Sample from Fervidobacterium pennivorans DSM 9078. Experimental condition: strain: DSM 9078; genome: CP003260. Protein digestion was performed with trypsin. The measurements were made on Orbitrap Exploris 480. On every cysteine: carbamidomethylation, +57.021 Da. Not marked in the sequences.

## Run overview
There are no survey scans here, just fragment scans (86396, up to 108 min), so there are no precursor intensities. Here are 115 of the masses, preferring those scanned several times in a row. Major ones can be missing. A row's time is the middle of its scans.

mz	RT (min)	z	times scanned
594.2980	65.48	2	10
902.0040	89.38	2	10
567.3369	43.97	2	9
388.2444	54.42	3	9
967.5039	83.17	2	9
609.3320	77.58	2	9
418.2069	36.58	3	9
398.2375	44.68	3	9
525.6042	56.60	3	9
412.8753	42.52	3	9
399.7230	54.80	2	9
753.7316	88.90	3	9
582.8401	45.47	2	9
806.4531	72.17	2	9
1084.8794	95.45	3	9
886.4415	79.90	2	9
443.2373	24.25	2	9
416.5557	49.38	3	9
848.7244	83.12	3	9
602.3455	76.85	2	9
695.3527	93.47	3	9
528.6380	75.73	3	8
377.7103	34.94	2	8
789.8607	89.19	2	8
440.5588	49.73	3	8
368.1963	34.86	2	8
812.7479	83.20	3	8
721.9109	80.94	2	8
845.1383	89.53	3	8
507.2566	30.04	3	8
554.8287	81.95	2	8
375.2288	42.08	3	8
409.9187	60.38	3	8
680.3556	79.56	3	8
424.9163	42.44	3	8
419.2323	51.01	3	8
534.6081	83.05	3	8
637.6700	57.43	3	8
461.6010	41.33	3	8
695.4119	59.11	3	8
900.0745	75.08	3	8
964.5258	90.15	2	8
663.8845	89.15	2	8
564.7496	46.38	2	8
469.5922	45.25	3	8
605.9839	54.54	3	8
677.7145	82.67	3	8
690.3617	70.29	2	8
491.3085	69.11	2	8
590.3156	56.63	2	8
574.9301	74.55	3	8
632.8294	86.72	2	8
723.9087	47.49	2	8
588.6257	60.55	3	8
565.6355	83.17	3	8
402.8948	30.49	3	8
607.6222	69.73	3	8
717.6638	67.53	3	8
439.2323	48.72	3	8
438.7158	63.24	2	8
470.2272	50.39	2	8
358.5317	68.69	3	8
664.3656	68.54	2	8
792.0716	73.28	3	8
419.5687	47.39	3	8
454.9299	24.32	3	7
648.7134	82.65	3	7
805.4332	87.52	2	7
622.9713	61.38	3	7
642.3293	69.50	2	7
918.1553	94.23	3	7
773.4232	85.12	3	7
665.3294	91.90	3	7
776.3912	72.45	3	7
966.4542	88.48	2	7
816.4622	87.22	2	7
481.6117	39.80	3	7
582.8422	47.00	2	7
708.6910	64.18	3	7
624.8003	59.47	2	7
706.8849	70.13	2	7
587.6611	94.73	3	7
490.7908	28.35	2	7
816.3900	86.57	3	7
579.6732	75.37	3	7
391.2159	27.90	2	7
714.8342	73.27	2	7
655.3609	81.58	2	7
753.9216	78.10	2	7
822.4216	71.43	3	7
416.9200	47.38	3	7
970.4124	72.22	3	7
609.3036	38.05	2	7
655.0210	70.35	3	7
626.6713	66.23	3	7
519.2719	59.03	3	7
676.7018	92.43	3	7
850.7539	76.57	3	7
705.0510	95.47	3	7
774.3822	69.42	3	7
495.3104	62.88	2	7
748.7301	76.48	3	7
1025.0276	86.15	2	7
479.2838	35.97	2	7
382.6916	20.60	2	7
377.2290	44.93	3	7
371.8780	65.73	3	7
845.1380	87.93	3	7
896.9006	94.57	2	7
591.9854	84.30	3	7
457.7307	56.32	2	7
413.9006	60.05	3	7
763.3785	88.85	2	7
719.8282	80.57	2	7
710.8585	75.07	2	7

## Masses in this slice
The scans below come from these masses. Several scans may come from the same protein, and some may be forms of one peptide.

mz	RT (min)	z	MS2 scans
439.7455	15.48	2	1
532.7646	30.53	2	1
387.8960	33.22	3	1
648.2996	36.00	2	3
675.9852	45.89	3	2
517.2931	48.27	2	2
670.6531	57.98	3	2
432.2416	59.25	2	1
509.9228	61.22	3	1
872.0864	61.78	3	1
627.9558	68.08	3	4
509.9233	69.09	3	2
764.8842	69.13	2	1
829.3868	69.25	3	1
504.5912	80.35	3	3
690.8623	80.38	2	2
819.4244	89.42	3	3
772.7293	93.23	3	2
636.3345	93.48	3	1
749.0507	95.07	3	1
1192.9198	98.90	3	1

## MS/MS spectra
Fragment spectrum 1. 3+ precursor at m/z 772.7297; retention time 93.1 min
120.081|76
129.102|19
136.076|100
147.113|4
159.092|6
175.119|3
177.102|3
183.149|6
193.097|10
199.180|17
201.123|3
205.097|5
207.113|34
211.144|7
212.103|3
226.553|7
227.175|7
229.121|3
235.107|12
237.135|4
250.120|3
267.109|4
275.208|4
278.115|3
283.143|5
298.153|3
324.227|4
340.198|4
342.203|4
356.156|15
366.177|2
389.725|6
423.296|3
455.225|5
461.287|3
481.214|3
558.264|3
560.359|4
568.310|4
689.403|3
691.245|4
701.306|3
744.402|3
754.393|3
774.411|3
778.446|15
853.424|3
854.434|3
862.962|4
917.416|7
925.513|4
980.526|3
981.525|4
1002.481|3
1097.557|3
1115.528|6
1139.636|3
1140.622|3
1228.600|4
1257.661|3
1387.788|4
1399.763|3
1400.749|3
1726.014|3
Proposed peptide: ILDYGM[Oxidation]HAPTIYFPLIVHEA
Certainty: 0.95
Peak annotations:
m/z 120.08: imm F
m/z 136.08: imm Y
m/z 183.15: internal PL-CO
m/z 199.18: a2
m/z 201.12: internal LD-CO
m/z 211.14: internal PL
m/z 227.18: b2
m/z 229.12: internal LD
m/z 237.14: internal VH
m/z 267.11: internal HE
m/z 324.23: internal PLI
m/z 342.20: b3
m/z 356.16: y3
m/z 366.18: internal VHE
m/z 389.73: y7 2+
m/z 423.30: internal PLIV
m/z 455.23: y4
m/z 558.26: b10 2+
m/z 560.36: internal PLIVH
m/z 568.31: y5
m/z 778.45: y7
m/z 853.42: b8-CH4SO
m/z 854.43: b8-CH4SO M+1
m/z 917.42: b8
m/z 925.51: y8
m/z 1115.53: b10
m/z 1228.60: b11
m/z 1399.76: y12

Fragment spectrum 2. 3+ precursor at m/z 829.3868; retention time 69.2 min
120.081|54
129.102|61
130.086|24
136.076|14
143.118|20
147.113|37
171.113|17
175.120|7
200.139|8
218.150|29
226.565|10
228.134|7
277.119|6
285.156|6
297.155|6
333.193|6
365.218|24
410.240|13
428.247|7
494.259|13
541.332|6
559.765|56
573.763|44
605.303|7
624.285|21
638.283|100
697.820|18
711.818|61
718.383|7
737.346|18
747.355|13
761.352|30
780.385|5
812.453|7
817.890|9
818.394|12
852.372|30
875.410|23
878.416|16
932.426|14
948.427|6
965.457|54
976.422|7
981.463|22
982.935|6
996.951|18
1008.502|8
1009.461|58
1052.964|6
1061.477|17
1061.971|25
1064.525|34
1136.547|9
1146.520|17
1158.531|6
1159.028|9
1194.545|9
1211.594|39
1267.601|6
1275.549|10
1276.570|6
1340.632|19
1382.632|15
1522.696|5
Proposed peptide: VAYDRICMHEFVIDNEEFAK
Certainty: 0.99
Peak annotations:
m/z 120.08: imm F
m/z 129.10: y1-H2O
m/z 130.09: y1-NH3
m/z 136.08: imm Y
m/z 143.12: a2
m/z 147.11: y1
m/z 171.11: b2
m/z 200.14: y2-H2O
m/z 218.15: y2
m/z 277.12: internal EF
m/z 365.22: y3
m/z 494.26: y4
m/z 573.76: b9 2+
m/z 605.30: b5
m/z 638.28: b10 2+
m/z 711.82: b11 2+
m/z 718.38: b6
m/z 737.35: y6
m/z 761.35: b12 2+
m/z 817.89: b13 2+
m/z 818.39: b13 2+ M+1
m/z 852.37: y7
m/z 875.41: b14 2+
m/z 878.42: b7
m/z 932.43: b15 2+
m/z 948.43: y8-NH3
m/z 965.46: y8
m/z 981.46: a8
m/z 996.95: b16 2+
m/z 1009.46: b8
m/z 1052.96: b17-NH3 2+
m/z 1061.48: b17 2+
m/z 1061.97: b17 2+ M+1
m/z 1064.53: y9
m/z 1146.52: b9
m/z 1158.53: y18 2+
m/z 1159.03: y18 2+ M+1
m/z 1211.59: y10
m/z 1275.55: b10
m/z 1340.63: y11

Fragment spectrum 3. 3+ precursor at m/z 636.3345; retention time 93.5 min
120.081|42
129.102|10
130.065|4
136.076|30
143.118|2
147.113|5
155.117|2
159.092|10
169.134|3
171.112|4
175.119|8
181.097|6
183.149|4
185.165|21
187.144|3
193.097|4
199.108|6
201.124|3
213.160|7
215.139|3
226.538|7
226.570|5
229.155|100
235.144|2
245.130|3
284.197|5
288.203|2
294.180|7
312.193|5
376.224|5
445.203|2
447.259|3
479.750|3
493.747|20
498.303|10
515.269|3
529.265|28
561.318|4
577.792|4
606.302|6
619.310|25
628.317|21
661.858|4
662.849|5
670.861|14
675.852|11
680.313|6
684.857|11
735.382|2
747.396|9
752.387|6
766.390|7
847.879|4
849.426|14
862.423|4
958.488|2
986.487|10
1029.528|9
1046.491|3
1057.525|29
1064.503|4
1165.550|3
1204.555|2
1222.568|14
Proposed peptide: RILDYGMHAPTIYFPL
Certainty: 0.99
Peak annotations:
m/z 120.08: imm F
m/z 136.08: imm Y
m/z 171.11: internal PT-CO
m/z 181.10: internal PT-H2O
m/z 187.14: internal TI-CO
m/z 199.11: internal PT
m/z 215.14: internal TI
m/z 229.16: y2
m/z 245.13: internal FP
m/z 294.18: internal PTI-H2O
m/z 312.19: internal PTI
m/z 376.22: y3
m/z 493.75: b8 2+
m/z 498.30: b4
m/z 529.27: b9 2+
m/z 577.79: b10 2+
m/z 619.31: b11-H2O 2+
m/z 628.32: b11 2+
m/z 675.85: b12-H2O 2+
m/z 684.86: b12 2+
m/z 766.39: b13 2+
m/z 849.43: b7
m/z 958.49: a8
m/z 986.49: b8
m/z 1029.53: a9
m/z 1057.53: b9

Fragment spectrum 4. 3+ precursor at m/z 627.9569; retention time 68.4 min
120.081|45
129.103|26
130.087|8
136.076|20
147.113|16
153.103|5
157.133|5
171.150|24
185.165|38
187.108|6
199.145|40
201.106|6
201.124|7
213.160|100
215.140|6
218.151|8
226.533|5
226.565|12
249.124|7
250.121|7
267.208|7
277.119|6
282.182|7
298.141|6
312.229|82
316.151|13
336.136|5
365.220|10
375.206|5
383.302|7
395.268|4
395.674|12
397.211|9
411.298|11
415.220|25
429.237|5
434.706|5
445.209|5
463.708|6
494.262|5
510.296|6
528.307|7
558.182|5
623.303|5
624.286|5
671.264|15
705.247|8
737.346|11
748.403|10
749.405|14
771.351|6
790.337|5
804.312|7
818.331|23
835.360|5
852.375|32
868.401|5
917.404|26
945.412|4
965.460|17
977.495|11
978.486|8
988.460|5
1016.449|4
Compared with scan 2, this peptide measures about 604.29 Da lighter. Shared peaks include that scan's y1, y2, y3, y4, y6, y7 and y8. Moved by the same mass, divided by the ion's charge: scan 2's b10 to 671.26 (b5 here), b10 2+ to 336.14 (b5 2+ here).
Proposed peptide: ICMHEFVIDNEEFAK
Certainty: 0.99
Peak annotations:
m/z 120.08: imm F
m/z 129.10: y1-H2O
m/z 130.09: y1-NH3
m/z 147.11: y1
m/z 201.12: y2-NH3
m/z 218.15: y2
m/z 336.14: b5 2+
m/z 365.22: y3
m/z 494.26: y4
m/z 558.18: internal CMHE
m/z 623.30: y5
m/z 671.26: b5
m/z 737.35: y6
m/z 790.34: a6
m/z 818.33: b6
m/z 852.38: y7
m/z 917.40: b7
m/z 965.46: y8

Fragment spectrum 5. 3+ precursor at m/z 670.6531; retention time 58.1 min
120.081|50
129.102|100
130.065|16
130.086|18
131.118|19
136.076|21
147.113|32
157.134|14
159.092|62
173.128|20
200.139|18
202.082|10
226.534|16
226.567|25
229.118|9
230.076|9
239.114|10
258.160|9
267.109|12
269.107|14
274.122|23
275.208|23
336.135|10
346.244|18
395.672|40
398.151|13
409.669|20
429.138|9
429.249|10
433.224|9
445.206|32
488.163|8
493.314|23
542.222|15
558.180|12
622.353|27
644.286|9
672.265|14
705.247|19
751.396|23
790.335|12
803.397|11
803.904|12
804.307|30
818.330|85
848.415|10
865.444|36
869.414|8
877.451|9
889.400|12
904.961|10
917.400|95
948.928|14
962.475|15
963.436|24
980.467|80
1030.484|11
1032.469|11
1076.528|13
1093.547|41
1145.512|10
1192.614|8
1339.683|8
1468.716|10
Relative to scan 4, the neutral mass is about 128.09 Da heavier. The peaks in common include scan 4's b5 2+, b6, b7 and y1. Shifted by that mass: that scan's y2 to 346.24 (y3 here), y3 to 493.31 (y4 here), y4 to 622.35 (y5 here), y5 to 751.40 (y6 here), y6 to 865.44 (y7 here).
Proposed peptide: ICMHEFVIDNEEFAKK
Certainty: 0.99
Peak annotations:
m/z 120.08: imm F
m/z 129.10: y1-H2O
m/z 130.09: y1-NH3
m/z 147.11: y1
m/z 200.14: internal AK
m/z 202.08: internal DN-CO
m/z 229.12: internal ID
m/z 230.08: internal DN
m/z 239.11: internal HE-CO
m/z 267.11: internal HE
m/z 269.11: internal MH
m/z 274.12: b2
m/z 275.21: y2
m/z 336.14: b5 2+
m/z 346.24: y3
m/z 398.15: internal MHE
m/z 409.67: b6 2+
m/z 429.14: internal CMH
m/z 433.22: y7 2+
m/z 488.16: internal DNEE
m/z 493.31: y4
m/z 542.22: b4
m/z 558.18: internal CMHE
m/z 622.35: y5
m/z 751.40: y6
m/z 790.34: a6
m/z 803.40: y13 2+
m/z 803.90: y13 2+ M+1
m/z 818.33: b6
m/z 848.42: y7-NH3
m/z 865.44: y7
m/z 889.40: a7
m/z 917.40: b7
m/z 948.93: y15 2+
m/z 963.44: y8-NH3
m/z 980.47: y8
m/z 1030.48: b8
m/z 1076.53: y9-NH3
m/z 1093.55: y9
m/z 1145.51: b9
m/z 1192.61: y10
m/z 1339.68: y11

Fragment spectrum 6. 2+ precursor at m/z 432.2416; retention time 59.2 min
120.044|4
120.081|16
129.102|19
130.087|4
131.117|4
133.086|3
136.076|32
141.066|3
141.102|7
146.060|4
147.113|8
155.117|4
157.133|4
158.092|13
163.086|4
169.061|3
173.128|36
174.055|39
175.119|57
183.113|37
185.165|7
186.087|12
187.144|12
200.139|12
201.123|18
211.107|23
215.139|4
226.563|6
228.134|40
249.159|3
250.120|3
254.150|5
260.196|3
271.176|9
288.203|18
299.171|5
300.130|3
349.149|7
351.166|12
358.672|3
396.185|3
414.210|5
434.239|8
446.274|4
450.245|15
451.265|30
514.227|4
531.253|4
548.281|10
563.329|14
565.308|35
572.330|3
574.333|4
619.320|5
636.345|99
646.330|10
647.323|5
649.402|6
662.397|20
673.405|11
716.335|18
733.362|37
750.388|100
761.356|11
Proposed peptide: LNANYLR
Certainty: 0.99
Peak annotations:
m/z 136.08: imm Y
m/z 158.09: y1-NH3
m/z 175.12: y1
m/z 186.09: internal NA
m/z 200.14: a2
m/z 211.11: b2-NH3
m/z 228.13: b2
m/z 271.18: a3
m/z 288.20: y2
m/z 299.17: b3
m/z 300.13: internal NAN
m/z 349.15: internal ANY
m/z 396.19: b4-NH3
m/z 434.24: y3-NH3
m/z 451.27: y3
m/z 548.28: y4-NH3
m/z 565.31: y4
m/z 619.32: y5-NH3
m/z 636.35: y5
m/z 733.36: y6-NH3
m/z 750.39: y6

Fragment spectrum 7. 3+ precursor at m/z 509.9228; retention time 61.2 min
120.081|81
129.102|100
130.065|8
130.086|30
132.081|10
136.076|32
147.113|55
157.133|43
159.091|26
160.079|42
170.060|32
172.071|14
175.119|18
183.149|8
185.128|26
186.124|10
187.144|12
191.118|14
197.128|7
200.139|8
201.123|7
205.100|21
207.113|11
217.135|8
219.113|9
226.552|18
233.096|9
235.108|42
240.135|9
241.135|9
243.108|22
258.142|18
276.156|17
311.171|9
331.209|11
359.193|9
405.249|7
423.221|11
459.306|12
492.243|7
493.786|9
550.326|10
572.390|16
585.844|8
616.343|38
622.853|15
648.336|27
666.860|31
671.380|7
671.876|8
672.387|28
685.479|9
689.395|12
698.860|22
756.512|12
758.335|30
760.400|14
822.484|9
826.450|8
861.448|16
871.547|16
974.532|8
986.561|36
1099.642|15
Proposed peptide: MTLDRFVEIM[Oxidation]EK
Certainty: 0.90
Peak annotations:
m/z 120.08: imm F
m/z 129.10: y1-H2O
m/z 130.09: y1-NH3
m/z 147.11: y1
m/z 205.10: a2
m/z 233.10: b2
m/z 258.14: y2-H2O
m/z 276.16: y2
m/z 359.19: y3-CH4SO
m/z 423.22: b7-H2O 2+
m/z 648.34: y10 2+
m/z 666.86: y11-CH4SO 2+
m/z 698.86: y11 2+
Probable second peptide in the scan: LAGNALDDAIIKGVR, 3+, precursor 509.29. Ions: y1 175.12, b2 185.13, y3 331.21, y4 459.31, y5 572.39, y7 756.51, y9 986.56, y10 1099.64

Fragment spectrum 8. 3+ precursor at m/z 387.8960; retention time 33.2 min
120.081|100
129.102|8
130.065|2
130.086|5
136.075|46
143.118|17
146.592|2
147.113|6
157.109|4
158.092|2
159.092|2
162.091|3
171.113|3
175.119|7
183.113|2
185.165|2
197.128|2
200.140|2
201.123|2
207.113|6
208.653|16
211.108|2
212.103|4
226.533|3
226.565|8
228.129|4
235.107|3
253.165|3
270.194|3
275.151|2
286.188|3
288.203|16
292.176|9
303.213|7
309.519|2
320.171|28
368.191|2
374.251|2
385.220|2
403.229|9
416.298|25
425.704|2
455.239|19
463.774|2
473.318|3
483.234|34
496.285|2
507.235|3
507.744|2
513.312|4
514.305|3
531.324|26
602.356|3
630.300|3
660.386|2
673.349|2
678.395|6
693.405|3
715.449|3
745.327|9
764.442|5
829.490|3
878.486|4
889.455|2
Proposed peptide: AVLNANYLRK
Certainty: 0.99
Peak annotations:
m/z 129.10: y1-H2O
m/z 130.09: y1-NH3
m/z 136.08: imm Y
m/z 143.12: a2
m/z 147.11: y1
m/z 171.11: b2
m/z 200.14: y3-NH3 2+
m/z 208.65: y3 2+
m/z 286.19: y2-NH3
m/z 303.21: y2
m/z 416.30: y3
m/z 496.29: y8 2+
m/z 693.41: y5
m/z 764.44: y6
m/z 878.49: y7

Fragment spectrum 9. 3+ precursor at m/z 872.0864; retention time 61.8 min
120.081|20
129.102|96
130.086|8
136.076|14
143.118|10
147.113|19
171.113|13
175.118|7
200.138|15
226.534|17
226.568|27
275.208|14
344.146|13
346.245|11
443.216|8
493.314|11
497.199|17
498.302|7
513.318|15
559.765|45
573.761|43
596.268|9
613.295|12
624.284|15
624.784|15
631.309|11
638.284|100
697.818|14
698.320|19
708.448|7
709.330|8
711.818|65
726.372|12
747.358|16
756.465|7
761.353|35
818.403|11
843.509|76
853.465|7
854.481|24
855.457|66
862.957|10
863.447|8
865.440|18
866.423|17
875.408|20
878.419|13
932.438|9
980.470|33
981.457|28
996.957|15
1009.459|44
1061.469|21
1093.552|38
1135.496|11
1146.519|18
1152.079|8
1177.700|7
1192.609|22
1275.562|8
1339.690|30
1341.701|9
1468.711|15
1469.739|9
Relative to scan 2, the neutral mass is about 128.10 Da heavier. Recurring here: scan 2's b10 2+, b11 2+, b12 2+, b14 2+, b15 2+, b16 2+, b17 2+ and y1. Shifted by that mass: that scan's y2 to 346.25 (y3 here), y3 to 493.31 (y4 here), y6 to 865.44 (y7 here), y7 to 980.47 (y8 here), y8 to 1093.55 (y9 here).
Proposed peptide: VAYDRICMHEFVIDNEEFAKK
Certainty: 0.99
Peak annotations:
m/z 120.08: imm F
m/z 129.10: y1-H2O
m/z 130.09: y1-NH3
m/z 136.08: imm Y
m/z 143.12: a2
m/z 147.11: y1
m/z 171.11: b2
m/z 200.14: internal AK
m/z 275.21: y2
m/z 346.25: y3
m/z 493.31: y4
m/z 573.76: b9 2+
m/z 638.28: b10 2+
m/z 711.82: b11 2+
m/z 761.35: b12 2+
m/z 865.44: y7
m/z 875.41: b14 2+
m/z 878.42: b7
m/z 932.44: b15 2+
m/z 980.47: y8
m/z 996.96: b16 2+
m/z 1009.46: b8
m/z 1061.47: b17 2+
m/z 1093.55: y9
m/z 1146.52: b9
m/z 1275.56: b10
m/z 1339.69: y11

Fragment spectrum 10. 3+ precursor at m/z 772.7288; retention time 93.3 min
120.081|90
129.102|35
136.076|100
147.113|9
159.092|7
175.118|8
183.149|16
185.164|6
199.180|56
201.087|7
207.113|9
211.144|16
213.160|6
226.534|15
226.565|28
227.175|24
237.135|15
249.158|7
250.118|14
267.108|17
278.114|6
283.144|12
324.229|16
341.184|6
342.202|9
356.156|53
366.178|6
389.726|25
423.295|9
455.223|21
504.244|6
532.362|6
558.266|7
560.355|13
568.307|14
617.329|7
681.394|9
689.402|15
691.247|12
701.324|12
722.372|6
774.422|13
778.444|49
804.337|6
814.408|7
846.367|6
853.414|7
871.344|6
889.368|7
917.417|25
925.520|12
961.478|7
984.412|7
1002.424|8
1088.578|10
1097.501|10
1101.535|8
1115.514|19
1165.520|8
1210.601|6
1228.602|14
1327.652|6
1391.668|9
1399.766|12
The same precursor as scan 1 and at about the same time. Shared peaks include scan 1's b11, y3, y4, y5, y7, y7 2+, y8 and y12.
Proposed peptide: ILDYGM[Oxidation]HAPTIYFPLIVHEA
Certainty: 0.95
Peak annotations:
m/z 120.08: imm F
m/z 136.08: imm Y
m/z 183.15: internal PL-CO
m/z 185.16: internal IV-CO
m/z 199.18: a2
m/z 201.09: y2-H2O
m/z 211.14: internal PL
m/z 213.16: internal IV
m/z 227.18: b2
m/z 237.14: internal VH
m/z 267.11: internal HE
m/z 324.23: internal PLI
m/z 342.20: b3
m/z 356.16: y3
m/z 366.18: internal VHE
m/z 389.73: y7 2+
m/z 423.30: internal PLIV
m/z 455.22: y4
m/z 558.27: b10 2+
m/z 560.36: internal PLIVH
m/z 568.31: y5
m/z 681.39: y6
m/z 689.40: internal PLIVHE
m/z 778.44: y7
m/z 853.41: b8-CH4SO
m/z 917.42: b8
m/z 925.52: y8
m/z 1088.58: y9
m/z 1097.50: b10-H2O
m/z 1115.51: b10
m/z 1210.60: b11-H2O
m/z 1228.60: b11
m/z 1391.67: b12
m/z 1399.77: y12

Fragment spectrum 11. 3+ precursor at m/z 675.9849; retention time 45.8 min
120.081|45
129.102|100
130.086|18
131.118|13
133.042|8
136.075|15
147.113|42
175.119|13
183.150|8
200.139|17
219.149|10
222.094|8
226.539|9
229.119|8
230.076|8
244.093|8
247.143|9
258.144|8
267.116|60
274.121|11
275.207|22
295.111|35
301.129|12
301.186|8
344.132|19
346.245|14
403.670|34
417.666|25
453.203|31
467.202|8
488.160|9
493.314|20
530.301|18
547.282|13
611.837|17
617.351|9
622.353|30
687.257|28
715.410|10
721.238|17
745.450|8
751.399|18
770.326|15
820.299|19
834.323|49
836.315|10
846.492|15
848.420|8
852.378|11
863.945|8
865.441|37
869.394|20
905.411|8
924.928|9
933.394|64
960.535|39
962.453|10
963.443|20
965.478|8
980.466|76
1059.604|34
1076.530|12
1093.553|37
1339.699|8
Compared with scan 5, the neutral mass is about 16.00 Da heavier. Recurring here: that scan's y3, y4, y5, y6, y7, y8, y9 and y11. Moved by the same mass, divided by the ion's charge: scan 5's b5 2+ to 344.13, b6 to 834.32, b6 2+ to 417.67, b7 to 933.39.
Proposed peptide: ICM[Oxidation]HEFVIDNEEFAKK
Certainty: 0.99
Peak annotations:
m/z 120.08: imm F
m/z 129.10: y1-H2O
m/z 130.09: y1-NH3
m/z 133.04: imm C(cam)
m/z 147.11: y1
m/z 200.14: internal AK
m/z 219.15: internal FV-CO
m/z 229.12: internal ID
m/z 230.08: internal DN
m/z 244.09: internal NE
m/z 247.14: internal FV
m/z 274.12: b2
m/z 275.21: y2
m/z 344.13: b5 2+
m/z 346.25: y3
m/z 417.67: b6 2+
m/z 467.20: b7 2+
m/z 488.16: internal DNEE
m/z 493.31: y4
m/z 547.28: y9 2+
m/z 622.35: y5
m/z 687.26: b5
m/z 751.40: y6
m/z 770.33: b6-CH4SO
m/z 834.32: b6
m/z 848.42: y7-NH3
m/z 865.44: y7
m/z 869.39: b7-CH4SO
m/z 933.39: b7
m/z 962.45: y8-H2O
m/z 963.44: y8-NH3
m/z 980.47: y8
m/z 1076.53: y9-NH3
m/z 1093.55: y9
m/z 1339.70: y11

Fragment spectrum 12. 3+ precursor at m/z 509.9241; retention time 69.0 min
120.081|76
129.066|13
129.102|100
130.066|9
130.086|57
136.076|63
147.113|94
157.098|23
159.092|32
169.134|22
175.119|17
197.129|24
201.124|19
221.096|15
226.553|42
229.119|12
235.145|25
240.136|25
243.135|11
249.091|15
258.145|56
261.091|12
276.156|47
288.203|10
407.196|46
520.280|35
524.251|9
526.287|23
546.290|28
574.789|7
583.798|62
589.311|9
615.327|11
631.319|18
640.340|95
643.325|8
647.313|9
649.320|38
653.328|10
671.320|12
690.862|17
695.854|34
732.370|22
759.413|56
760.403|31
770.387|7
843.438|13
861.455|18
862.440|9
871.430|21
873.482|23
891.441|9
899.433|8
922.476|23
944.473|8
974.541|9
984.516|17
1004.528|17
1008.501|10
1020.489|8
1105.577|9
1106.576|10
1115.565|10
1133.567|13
Proposed peptide: M[Oxidation]TLDRFVEIMEK
Certainty: 0.99
Peak annotations:
m/z 120.08: imm F
m/z 129.10: y1-H2O
m/z 130.07: y2-NH3 2+
m/z 130.09: y1-NH3
m/z 147.11: y1
m/z 201.12: internal LD-CO
m/z 221.10: a2
m/z 229.12: internal LD
m/z 243.14: internal EI
m/z 249.09: b2
m/z 258.15: y2-H2O
m/z 261.09: internal ME
m/z 276.16: y2
m/z 407.20: y3
m/z 520.28: y4
m/z 526.29: y8 2+
m/z 574.79: y9-H2O 2+
m/z 583.80: y9 2+
m/z 631.32: y5-H2O
m/z 640.34: y10 2+
m/z 649.32: y5
m/z 690.86: y11 2+

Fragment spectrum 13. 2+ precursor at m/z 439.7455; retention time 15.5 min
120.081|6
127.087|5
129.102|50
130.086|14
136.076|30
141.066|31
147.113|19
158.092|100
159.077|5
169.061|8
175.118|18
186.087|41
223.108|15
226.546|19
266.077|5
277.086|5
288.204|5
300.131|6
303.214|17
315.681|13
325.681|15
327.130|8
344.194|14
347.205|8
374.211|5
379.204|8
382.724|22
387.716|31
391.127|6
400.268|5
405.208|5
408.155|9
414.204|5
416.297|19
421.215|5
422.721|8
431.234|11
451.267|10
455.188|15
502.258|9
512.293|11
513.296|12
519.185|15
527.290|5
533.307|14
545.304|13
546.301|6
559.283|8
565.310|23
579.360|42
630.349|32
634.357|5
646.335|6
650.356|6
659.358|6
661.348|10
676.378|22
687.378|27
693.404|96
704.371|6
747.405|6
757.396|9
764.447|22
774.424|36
Relative to scan 8, this peptide measures about 283.19 Da lighter. Recurring here: that scan's y1, y2, y3, y5 and y6.
Proposed peptide: NANYLRK
Certainty: 0.99
Peak annotations:
m/z 129.10: y1-H2O
m/z 130.09: y1-NH3
m/z 136.08: imm Y
m/z 147.11: y1
m/z 158.09: a2
m/z 169.06: b2-NH3
m/z 186.09: b2
m/z 300.13: b3
m/z 303.21: y2
m/z 347.21: y5 2+
m/z 374.21: y6-NH3 2+
m/z 382.72: y6 2+
m/z 416.30: y3
m/z 431.23: precursor-NH3 2+
m/z 579.36: y4
m/z 676.38: y5-NH3
m/z 693.40: y5
m/z 764.45: y6

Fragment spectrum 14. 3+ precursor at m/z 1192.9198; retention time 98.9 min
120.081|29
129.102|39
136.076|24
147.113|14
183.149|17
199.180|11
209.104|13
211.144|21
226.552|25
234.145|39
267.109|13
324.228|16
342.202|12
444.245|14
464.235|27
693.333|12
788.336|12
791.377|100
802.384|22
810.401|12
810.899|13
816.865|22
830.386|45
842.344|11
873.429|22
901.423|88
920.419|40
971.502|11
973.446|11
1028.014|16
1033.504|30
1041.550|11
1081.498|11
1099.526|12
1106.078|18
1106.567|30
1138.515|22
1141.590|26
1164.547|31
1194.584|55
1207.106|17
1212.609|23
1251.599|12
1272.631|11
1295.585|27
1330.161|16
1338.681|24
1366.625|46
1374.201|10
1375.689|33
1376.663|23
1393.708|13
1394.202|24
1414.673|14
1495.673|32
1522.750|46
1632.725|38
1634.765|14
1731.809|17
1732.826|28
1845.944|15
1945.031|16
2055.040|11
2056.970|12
Proposed peptide: ILDYGMHAPTIYFPLIVHEAMMIEPTETESK
Certainty: 0.99
Peak annotations:
m/z 120.08: imm F
m/z 129.10: y1-H2O
m/z 136.08: imm Y
m/z 147.11: y1
m/z 183.15: internal PL-CO
m/z 199.18: a2
m/z 209.10: internal HA
m/z 211.14: internal PL
m/z 234.15: y2
m/z 267.11: internal HE
m/z 324.23: internal PLI
m/z 342.20: b3
m/z 464.24: y4
m/z 693.33: b6
m/z 791.38: y7
m/z 810.40: b14 2+
m/z 810.90: b14 2+ M+1
m/z 816.87: y14 2+
m/z 830.39: b7
m/z 873.43: a8
m/z 901.42: b8
m/z 920.42: y8
m/z 1028.01: y18 2+
m/z 1033.50: y9
m/z 1041.55: b18 2+
m/z 1099.53: b10
m/z 1106.08: b19 2+
m/z 1141.59: b20 2+
m/z 1164.55: y10
m/z 1194.58: b11-H2O
m/z 1207.11: b21 2+
m/z 1212.61: b11
m/z 1272.63: b22 2+
m/z 1295.59: y11
m/z 1330.16: y23-NH3 2+
m/z 1338.68: y23 2+
m/z 1366.63: y12
m/z 1374.20: y24 2+
m/z 1375.69: b12
m/z 1393.71: b24 2+
m/z 1394.20: b24 2+ M+1
m/z 1495.67: y13
m/z 1522.75: b13
m/z 1632.73: y14
m/z 1731.81: y15
m/z 1732.83: y15 M+1
m/z 1845.94: b16
m/z 1945.03: b17
m/z 2055.04: y18

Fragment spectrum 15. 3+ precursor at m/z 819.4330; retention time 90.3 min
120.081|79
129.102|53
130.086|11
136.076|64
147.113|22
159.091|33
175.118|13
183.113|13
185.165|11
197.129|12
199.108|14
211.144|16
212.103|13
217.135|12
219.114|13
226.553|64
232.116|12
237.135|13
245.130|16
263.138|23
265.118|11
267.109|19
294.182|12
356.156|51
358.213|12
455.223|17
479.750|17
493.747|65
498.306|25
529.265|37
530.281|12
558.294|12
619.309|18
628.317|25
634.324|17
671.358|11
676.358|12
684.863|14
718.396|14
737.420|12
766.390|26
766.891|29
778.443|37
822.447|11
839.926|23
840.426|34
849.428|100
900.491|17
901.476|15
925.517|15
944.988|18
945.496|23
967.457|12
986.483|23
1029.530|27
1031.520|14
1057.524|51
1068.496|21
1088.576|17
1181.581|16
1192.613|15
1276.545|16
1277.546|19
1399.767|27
Compared with scan 3, the neutral mass is about 549.30 Da heavier. Shared peaks include that scan's b7, b8, b8 2+, b9, b9 2+, b11 2+, b12 2+ and b13 2+. Shifted by that mass: scan 3's y2 to 778.44 (y7 here), y3 to 925.52 (y8 here).
Proposed peptide: RILDYGMHAPTIYFPLIVHEA
Certainty: 0.99
Peak annotations:
m/z 120.08: imm F
m/z 136.08: imm Y
m/z 199.11: internal PT
m/z 211.14: internal PL
m/z 217.14: internal FP-CO
m/z 219.11: y4-H2O 2+
m/z 237.14: internal VH
m/z 245.13: internal FP
m/z 267.11: internal HE
m/z 356.16: y3
m/z 358.21: internal FPL
m/z 455.22: y4
m/z 493.75: b8 2+
m/z 498.31: b4
m/z 529.27: b9 2+
m/z 619.31: b11-H2O 2+
m/z 628.32: b11 2+
m/z 684.86: b12 2+
m/z 718.40: b6
m/z 766.39: b13 2+
m/z 766.89: b13 2+ M+1
m/z 778.44: y7
m/z 839.93: b14 2+
m/z 840.43: b14 2+ M+1
m/z 849.43: b7
m/z 925.52: y8
m/z 944.99: b16 2+
m/z 945.50: b16 2+ M+1
m/z 986.48: b8
m/z 1029.53: a9
m/z 1057.52: b9
m/z 1088.58: y9
m/z 1399.77: y12

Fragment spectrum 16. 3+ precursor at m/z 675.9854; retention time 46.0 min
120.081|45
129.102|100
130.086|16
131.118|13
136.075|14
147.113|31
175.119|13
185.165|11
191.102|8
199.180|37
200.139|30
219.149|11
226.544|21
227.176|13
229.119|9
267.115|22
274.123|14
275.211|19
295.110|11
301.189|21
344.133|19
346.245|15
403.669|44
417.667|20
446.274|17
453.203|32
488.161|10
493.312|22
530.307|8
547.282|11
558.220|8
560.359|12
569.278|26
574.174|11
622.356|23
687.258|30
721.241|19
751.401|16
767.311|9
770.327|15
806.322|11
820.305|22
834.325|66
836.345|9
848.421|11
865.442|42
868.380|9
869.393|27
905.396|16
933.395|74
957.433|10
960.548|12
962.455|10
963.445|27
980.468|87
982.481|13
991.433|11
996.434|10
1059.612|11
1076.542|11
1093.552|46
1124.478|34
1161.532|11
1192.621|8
Same precursor as scan 11 and at about the same time. Shared peaks include that scan's y3, y4, y5, y6, y7, y8, y9 and y9 2+.
Proposed peptide: ICM[Oxidation]HEFVIDNEEFAKK
Certainty: 0.99
Peak annotations:
m/z 120.08: imm F
m/z 129.10: y1-H2O
m/z 130.09: y1-NH3
m/z 147.11: y1
m/z 200.14: internal AK
m/z 229.12: internal ID
m/z 274.12: b2
m/z 275.21: y2
m/z 344.13: b5 2+
m/z 346.25: y3
m/z 417.67: b6 2+
m/z 488.16: internal DNEE
m/z 493.31: y4
m/z 547.28: y9 2+
m/z 558.22: b4
m/z 574.17: internal CM[Oxidation]HE
m/z 622.36: y5
m/z 687.26: b5
m/z 751.40: y6
m/z 770.33: b6-CH4SO
m/z 834.33: b6
m/z 848.42: y7-NH3
m/z 865.44: y7
m/z 869.39: b7-CH4SO
m/z 905.40: a7
m/z 933.40: b7
m/z 962.46: y8-H2O
m/z 963.45: y8-NH3
m/z 980.47: y8
m/z 982.48: b8-CH4SO
m/z 1093.55: y9
m/z 1192.62: y10

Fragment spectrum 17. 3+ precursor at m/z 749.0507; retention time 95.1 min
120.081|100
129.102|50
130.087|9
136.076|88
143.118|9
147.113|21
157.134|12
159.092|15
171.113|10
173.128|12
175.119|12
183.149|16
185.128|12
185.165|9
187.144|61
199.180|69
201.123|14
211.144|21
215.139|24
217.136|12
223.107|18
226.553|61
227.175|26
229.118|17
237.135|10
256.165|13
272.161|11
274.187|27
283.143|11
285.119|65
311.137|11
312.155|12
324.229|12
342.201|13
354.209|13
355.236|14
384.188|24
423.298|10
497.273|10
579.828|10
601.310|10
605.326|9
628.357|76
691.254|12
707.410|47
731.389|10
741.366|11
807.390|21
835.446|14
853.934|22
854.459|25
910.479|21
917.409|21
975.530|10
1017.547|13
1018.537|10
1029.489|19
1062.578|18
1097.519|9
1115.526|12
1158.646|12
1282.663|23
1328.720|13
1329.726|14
Relative to scan 10, this peptide measures about 71.03 Da lighter. The peaks in common include scan 10's b2, b3, b8 and b10. Moved by the same mass, divided by the ion's charge: scan 10's y3 to 285.12 (y2 here), y4 to 384.19 (y3 here), y5 to 497.27 (y4 here), y7 to 707.41 (y6 here), y7 2+ to 354.21 (y6 2+ here).
Proposed peptide: ILDYGM[Oxidation]HAPTIYFPLIVHE
Certainty: 0.95
Peak annotations:
m/z 120.08: imm F
m/z 136.08: imm Y
m/z 199.18: a2
m/z 227.18: b2
m/z 285.12: y2
m/z 324.23: internal PLI
m/z 342.20: b3
m/z 354.21: y6 2+
m/z 384.19: y3
m/z 423.30: internal PLIV
m/z 497.27: y4
m/z 707.41: y6
m/z 917.41: b8
m/z 1017.55: y8
m/z 1097.52: b10-H2O
m/z 1115.53: b10
m/z 1328.72: y11
m/z 1329.73: y11 M+1

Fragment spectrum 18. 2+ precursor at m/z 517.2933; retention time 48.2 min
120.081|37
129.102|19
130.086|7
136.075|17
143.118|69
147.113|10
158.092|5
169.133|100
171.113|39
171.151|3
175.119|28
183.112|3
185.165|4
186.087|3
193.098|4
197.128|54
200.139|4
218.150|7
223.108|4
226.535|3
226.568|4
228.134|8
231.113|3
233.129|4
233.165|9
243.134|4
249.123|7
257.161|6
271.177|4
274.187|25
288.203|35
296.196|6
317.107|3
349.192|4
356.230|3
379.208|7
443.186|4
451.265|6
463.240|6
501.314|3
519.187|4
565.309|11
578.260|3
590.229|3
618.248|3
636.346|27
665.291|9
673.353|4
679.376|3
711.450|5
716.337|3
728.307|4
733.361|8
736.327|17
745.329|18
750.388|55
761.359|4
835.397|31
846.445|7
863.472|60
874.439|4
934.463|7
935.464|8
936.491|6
Relative to scan 8, the neutral mass is about 128.09 Da lighter. Recurring here: that scan's b2. Moved by the same mass: scan 8's y2 to 175.12 (y1 here), y3 to 288.20 (y2 here), y5 to 565.31 (y4 here), y6 to 636.35 (y5 here), y7 to 750.39 (y6 here).
Proposed peptide: AVLNANYLR
Certainty: 0.99
Peak annotations:
m/z 136.08: imm Y
m/z 143.12: a2
m/z 158.09: y1-NH3
m/z 171.11: b2
m/z 175.12: y1
m/z 186.09: internal NA
m/z 200.14: internal LN-CO
m/z 228.13: internal LN
m/z 271.18: y2-NH3
m/z 288.20: y2
m/z 451.27: y3
m/z 565.31: y4
m/z 636.35: y5
m/z 733.36: y6-NH3
m/z 750.39: y6
m/z 846.45: y7-NH3
m/z 863.47: y7

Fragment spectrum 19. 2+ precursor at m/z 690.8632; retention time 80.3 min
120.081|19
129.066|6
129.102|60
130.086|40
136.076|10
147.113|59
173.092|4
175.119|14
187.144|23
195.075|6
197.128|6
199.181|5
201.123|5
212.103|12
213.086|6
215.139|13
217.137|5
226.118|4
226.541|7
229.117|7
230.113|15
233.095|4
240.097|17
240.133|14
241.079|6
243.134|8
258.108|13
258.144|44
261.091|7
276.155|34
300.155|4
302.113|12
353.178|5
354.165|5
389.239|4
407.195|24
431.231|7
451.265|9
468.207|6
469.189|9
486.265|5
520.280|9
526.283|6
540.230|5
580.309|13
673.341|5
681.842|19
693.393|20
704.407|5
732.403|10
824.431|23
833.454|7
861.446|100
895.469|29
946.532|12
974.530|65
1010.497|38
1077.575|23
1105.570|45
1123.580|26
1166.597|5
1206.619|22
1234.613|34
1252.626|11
Compared with scan 12, this peptide measures about 147.04 Da lighter. The peaks in common include scan 12's y1, y2, y3, y4 and y8 2+.
Proposed peptide: TLDRFVEIMEK
Certainty: 0.99
Peak annotations:
m/z 120.08: imm F
m/z 129.10: y1-H2O
m/z 130.09: y1-NH3
m/z 147.11: y1
m/z 187.14: a2
m/z 197.13: b2-H2O
m/z 201.12: internal LD-CO
m/z 215.14: b2
m/z 229.12: internal LD
m/z 233.10: internal ME-CO
m/z 243.13: internal EI
m/z 258.14: y2-H2O
m/z 261.09: internal ME
m/z 276.16: y2
m/z 407.20: y3
m/z 431.23: b7 2+
m/z 486.27: b4
m/z 520.28: y4
m/z 526.28: y8 2+
m/z 704.41: a6
m/z 732.40: b6
m/z 833.45: a7
m/z 861.45: b7
m/z 946.53: a8
m/z 974.53: b8
m/z 1077.58: a9
m/z 1105.57: b9
m/z 1166.60: y9
m/z 1206.62: a10
m/z 1234.61: b10

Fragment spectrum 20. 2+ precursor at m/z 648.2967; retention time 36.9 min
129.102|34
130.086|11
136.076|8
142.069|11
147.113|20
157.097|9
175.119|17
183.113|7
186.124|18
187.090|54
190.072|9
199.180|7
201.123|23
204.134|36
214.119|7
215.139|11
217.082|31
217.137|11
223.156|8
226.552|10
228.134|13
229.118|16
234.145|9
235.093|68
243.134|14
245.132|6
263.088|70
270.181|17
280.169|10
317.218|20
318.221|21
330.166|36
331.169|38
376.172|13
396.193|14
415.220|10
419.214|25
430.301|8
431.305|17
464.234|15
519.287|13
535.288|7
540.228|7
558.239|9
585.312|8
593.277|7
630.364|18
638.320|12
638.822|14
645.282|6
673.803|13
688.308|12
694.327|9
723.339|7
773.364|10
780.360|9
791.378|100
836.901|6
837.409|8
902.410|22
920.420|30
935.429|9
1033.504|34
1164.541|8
Against scan 14, this peptide measures about 2281.16 Da lighter. Shared peaks include scan 14's y1, y2, y4, y7, y8, y9 and y10.
Proposed peptide: MMIEPTETESK
Certainty: 0.99
Peak annotations:
m/z 129.10: y1-H2O
m/z 130.09: y1-NH3
m/z 147.11: y1
m/z 234.15: y2
m/z 235.09: a2
m/z 263.09: b2
m/z 376.17: b3
m/z 396.19: y7 2+
m/z 464.23: y4
m/z 558.24: internal PTETE
m/z 593.28: y5
m/z 694.33: y6
m/z 773.36: y7-H2O
m/z 791.38: y7
m/z 902.41: y8-H2O
m/z 920.42: y8
m/z 1033.50: y9
m/z 1164.54: y10

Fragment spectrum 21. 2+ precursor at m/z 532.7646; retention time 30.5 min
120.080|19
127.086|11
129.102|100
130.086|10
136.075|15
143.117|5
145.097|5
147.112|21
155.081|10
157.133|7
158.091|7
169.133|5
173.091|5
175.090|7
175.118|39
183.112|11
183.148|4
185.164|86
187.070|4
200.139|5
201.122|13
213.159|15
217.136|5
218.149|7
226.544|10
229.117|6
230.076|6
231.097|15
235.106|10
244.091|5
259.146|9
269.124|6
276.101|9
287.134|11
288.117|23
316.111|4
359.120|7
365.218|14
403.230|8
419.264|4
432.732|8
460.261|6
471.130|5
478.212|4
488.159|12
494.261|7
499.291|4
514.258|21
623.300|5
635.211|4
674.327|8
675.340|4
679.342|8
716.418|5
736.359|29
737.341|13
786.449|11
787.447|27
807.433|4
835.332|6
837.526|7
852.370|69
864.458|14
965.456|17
Against scan 4, the neutral mass is about 817.33 Da lighter. Recurring here: scan 4's y1, y2, y3, y4, y5, y6, y7 and y8.
Proposed peptide: VIDNEEFAK
Certainty: 0.99
Peak annotations:
m/z 120.08: imm F
m/z 129.10: y1-H2O
m/z 130.09: y1-NH3
m/z 147.11: y1
m/z 185.16: a2
m/z 200.14: y2-H2O
m/z 201.12: y2-NH3
m/z 213.16: b2
m/z 218.15: y2
m/z 359.12: internal DNE
m/z 365.22: y3
m/z 488.16: internal DNEE
m/z 494.26: y4
m/z 623.30: y5
m/z 737.34: y6
m/z 852.37: y7
m/z 965.46: y8

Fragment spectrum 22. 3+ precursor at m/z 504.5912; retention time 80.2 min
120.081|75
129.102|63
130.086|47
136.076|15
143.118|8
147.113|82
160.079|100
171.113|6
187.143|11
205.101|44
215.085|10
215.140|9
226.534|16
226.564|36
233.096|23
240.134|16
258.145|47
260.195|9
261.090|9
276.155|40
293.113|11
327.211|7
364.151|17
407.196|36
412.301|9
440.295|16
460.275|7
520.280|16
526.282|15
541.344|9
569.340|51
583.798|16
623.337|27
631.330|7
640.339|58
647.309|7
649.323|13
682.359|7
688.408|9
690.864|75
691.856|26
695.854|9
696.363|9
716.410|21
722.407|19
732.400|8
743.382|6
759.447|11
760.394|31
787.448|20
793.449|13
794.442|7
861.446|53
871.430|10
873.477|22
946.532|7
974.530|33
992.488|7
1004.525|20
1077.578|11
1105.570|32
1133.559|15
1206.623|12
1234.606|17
Compared with scan 7, this peptide measures about 15.99 Da lighter. Shared peaks include scan 7's b2, y1 and y2. Moved by the same mass, divided by the ion's charge: that scan's y10 2+ to 640.34, y11 2+ to 690.86.
Proposed peptide: MTLDRFVEIMEK
Certainty: 0.99
Peak annotations:
m/z 120.08: imm F
m/z 129.10: y1-H2O
m/z 130.09: y1-NH3
m/z 147.11: y1
m/z 187.14: internal TL-CO
m/z 205.10: a2
m/z 215.09: b2-H2O
m/z 215.14: internal TL
m/z 233.10: b2
m/z 258.15: y2-H2O
m/z 261.09: internal ME
m/z 276.16: y2
m/z 407.20: y3
m/z 520.28: y4
m/z 526.28: y8 2+
m/z 583.80: y9 2+
m/z 631.33: y10-H2O 2+
m/z 640.34: y10 2+
m/z 649.32: y5
m/z 690.86: y11 2+
m/z 992.49: b8
m/z 1077.58: a9
m/z 1105.57: b9
Probable second peptide in the scan: RLGIEFAVYEALK, 3+, precursor 503.62. Ions: y2 260.20, b3 327.21, b4 440.30, y4 460.28, b5 569.34, y5 623.34, b6 716.41, y6 722.41, b7 787.45, y7 793.45

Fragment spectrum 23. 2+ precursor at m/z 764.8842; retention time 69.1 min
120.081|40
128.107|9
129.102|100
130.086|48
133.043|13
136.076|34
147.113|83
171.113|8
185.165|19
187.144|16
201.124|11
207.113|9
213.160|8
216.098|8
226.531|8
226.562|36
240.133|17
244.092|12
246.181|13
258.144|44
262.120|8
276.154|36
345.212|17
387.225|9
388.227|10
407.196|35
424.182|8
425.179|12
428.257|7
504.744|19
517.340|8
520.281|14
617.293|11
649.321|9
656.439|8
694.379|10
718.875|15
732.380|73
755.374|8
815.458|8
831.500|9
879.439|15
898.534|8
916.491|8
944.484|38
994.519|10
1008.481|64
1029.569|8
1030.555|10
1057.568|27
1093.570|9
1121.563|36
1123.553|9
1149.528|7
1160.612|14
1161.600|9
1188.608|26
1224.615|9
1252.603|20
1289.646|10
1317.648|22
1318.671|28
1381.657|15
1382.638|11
Proposed peptide: M[Oxidation]TLDRFVEIMEK isolated at M+1
Certainty: 0.70
Next best: something unlisted (prob. 0.30)
Peak annotations:
m/z 120.08: imm F
m/z 129.10: y1-H2O
m/z 130.09: y1-NH3
m/z 147.11: y1
m/z 258.14: y2-H2O
m/z 276.15: y2
m/z 407.20: y3
m/z 504.74: b8 2+
m/z 520.28: y4
m/z 649.32: y5
m/z 732.38: precursor-CH4SO 2+
m/z 755.37: precursor-H2O 2+
m/z 879.44: b7
m/z 944.48: b8-CH4SO
m/z 1008.48: b8
m/z 1057.57: b9-CH4SO
m/z 1093.57: a9
m/z 1121.56: b9
m/z 1188.61: b10-CH4SO
m/z 1224.62: a10
m/z 1252.60: b10
m/z 1317.65: b11-CH4SO
m/z 1381.66: b11

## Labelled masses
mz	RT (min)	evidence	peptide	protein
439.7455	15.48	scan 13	NANYLRK	gcvPB
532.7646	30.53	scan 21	VIDNEEFAK	gcvPB
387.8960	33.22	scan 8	AVLNANYLRK	gcvPB
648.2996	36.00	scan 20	MMIEPTETESK	gcvPB
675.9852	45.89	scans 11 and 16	ICM[Oxidation]HEFVIDNEEFAKK	gcvPB
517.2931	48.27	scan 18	AVLNANYLR	gcvPB
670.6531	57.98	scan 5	ICMHEFVIDNEEFAKK	gcvPB
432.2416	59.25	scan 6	LNANYLR	gcvPB
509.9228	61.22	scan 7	MTLDRFVEIM[Oxidation]EK	gcvPB
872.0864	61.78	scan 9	VAYDRICMHEFVIDNEEFAKK	gcvPB
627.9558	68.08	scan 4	ICMHEFVIDNEEFAK	gcvPB
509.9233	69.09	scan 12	M[Oxidation]TLDRFVEIMEK	gcvPB
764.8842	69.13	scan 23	M[Oxidation]TLDRFVEIMEK isolated at M+1 (uncertain)	gcvPB, if the peptide is right
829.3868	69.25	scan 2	VAYDRICMHEFVIDNEEFAK	gcvPB
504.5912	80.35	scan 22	MTLDRFVEIMEK	gcvPB
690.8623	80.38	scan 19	TLDRFVEIMEK	gcvPB
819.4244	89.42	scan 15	RILDYGMHAPTIYFPLIVHEA	gcvPB
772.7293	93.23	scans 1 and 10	ILDYGM[Oxidation]HAPTIYFPLIVHEA	gcvPB
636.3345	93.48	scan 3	RILDYGMHAPTIYFPL	gcvPB
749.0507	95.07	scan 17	ILDYGM[Oxidation]HAPTIYFPLIVHE	gcvPB
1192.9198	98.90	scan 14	ILDYGMHAPTIYFPLIVHEAMMIEPTETESK	gcvPB

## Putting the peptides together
- Scans 1, 2, 3, 4, 5, 6, 7, 8, 9, 10, 11, 12, 13, 14, 15, 16, 17, 18, 19, 20, 21 and 22: 17 peptides of Probable glycine dehydrogenase (decarboxylating) subunit 2 (gcvPB, H9UCE6). These scans cover residues 347-356, 364-384 and 395-438 of its 477 residues. Scan 23 may belong here too.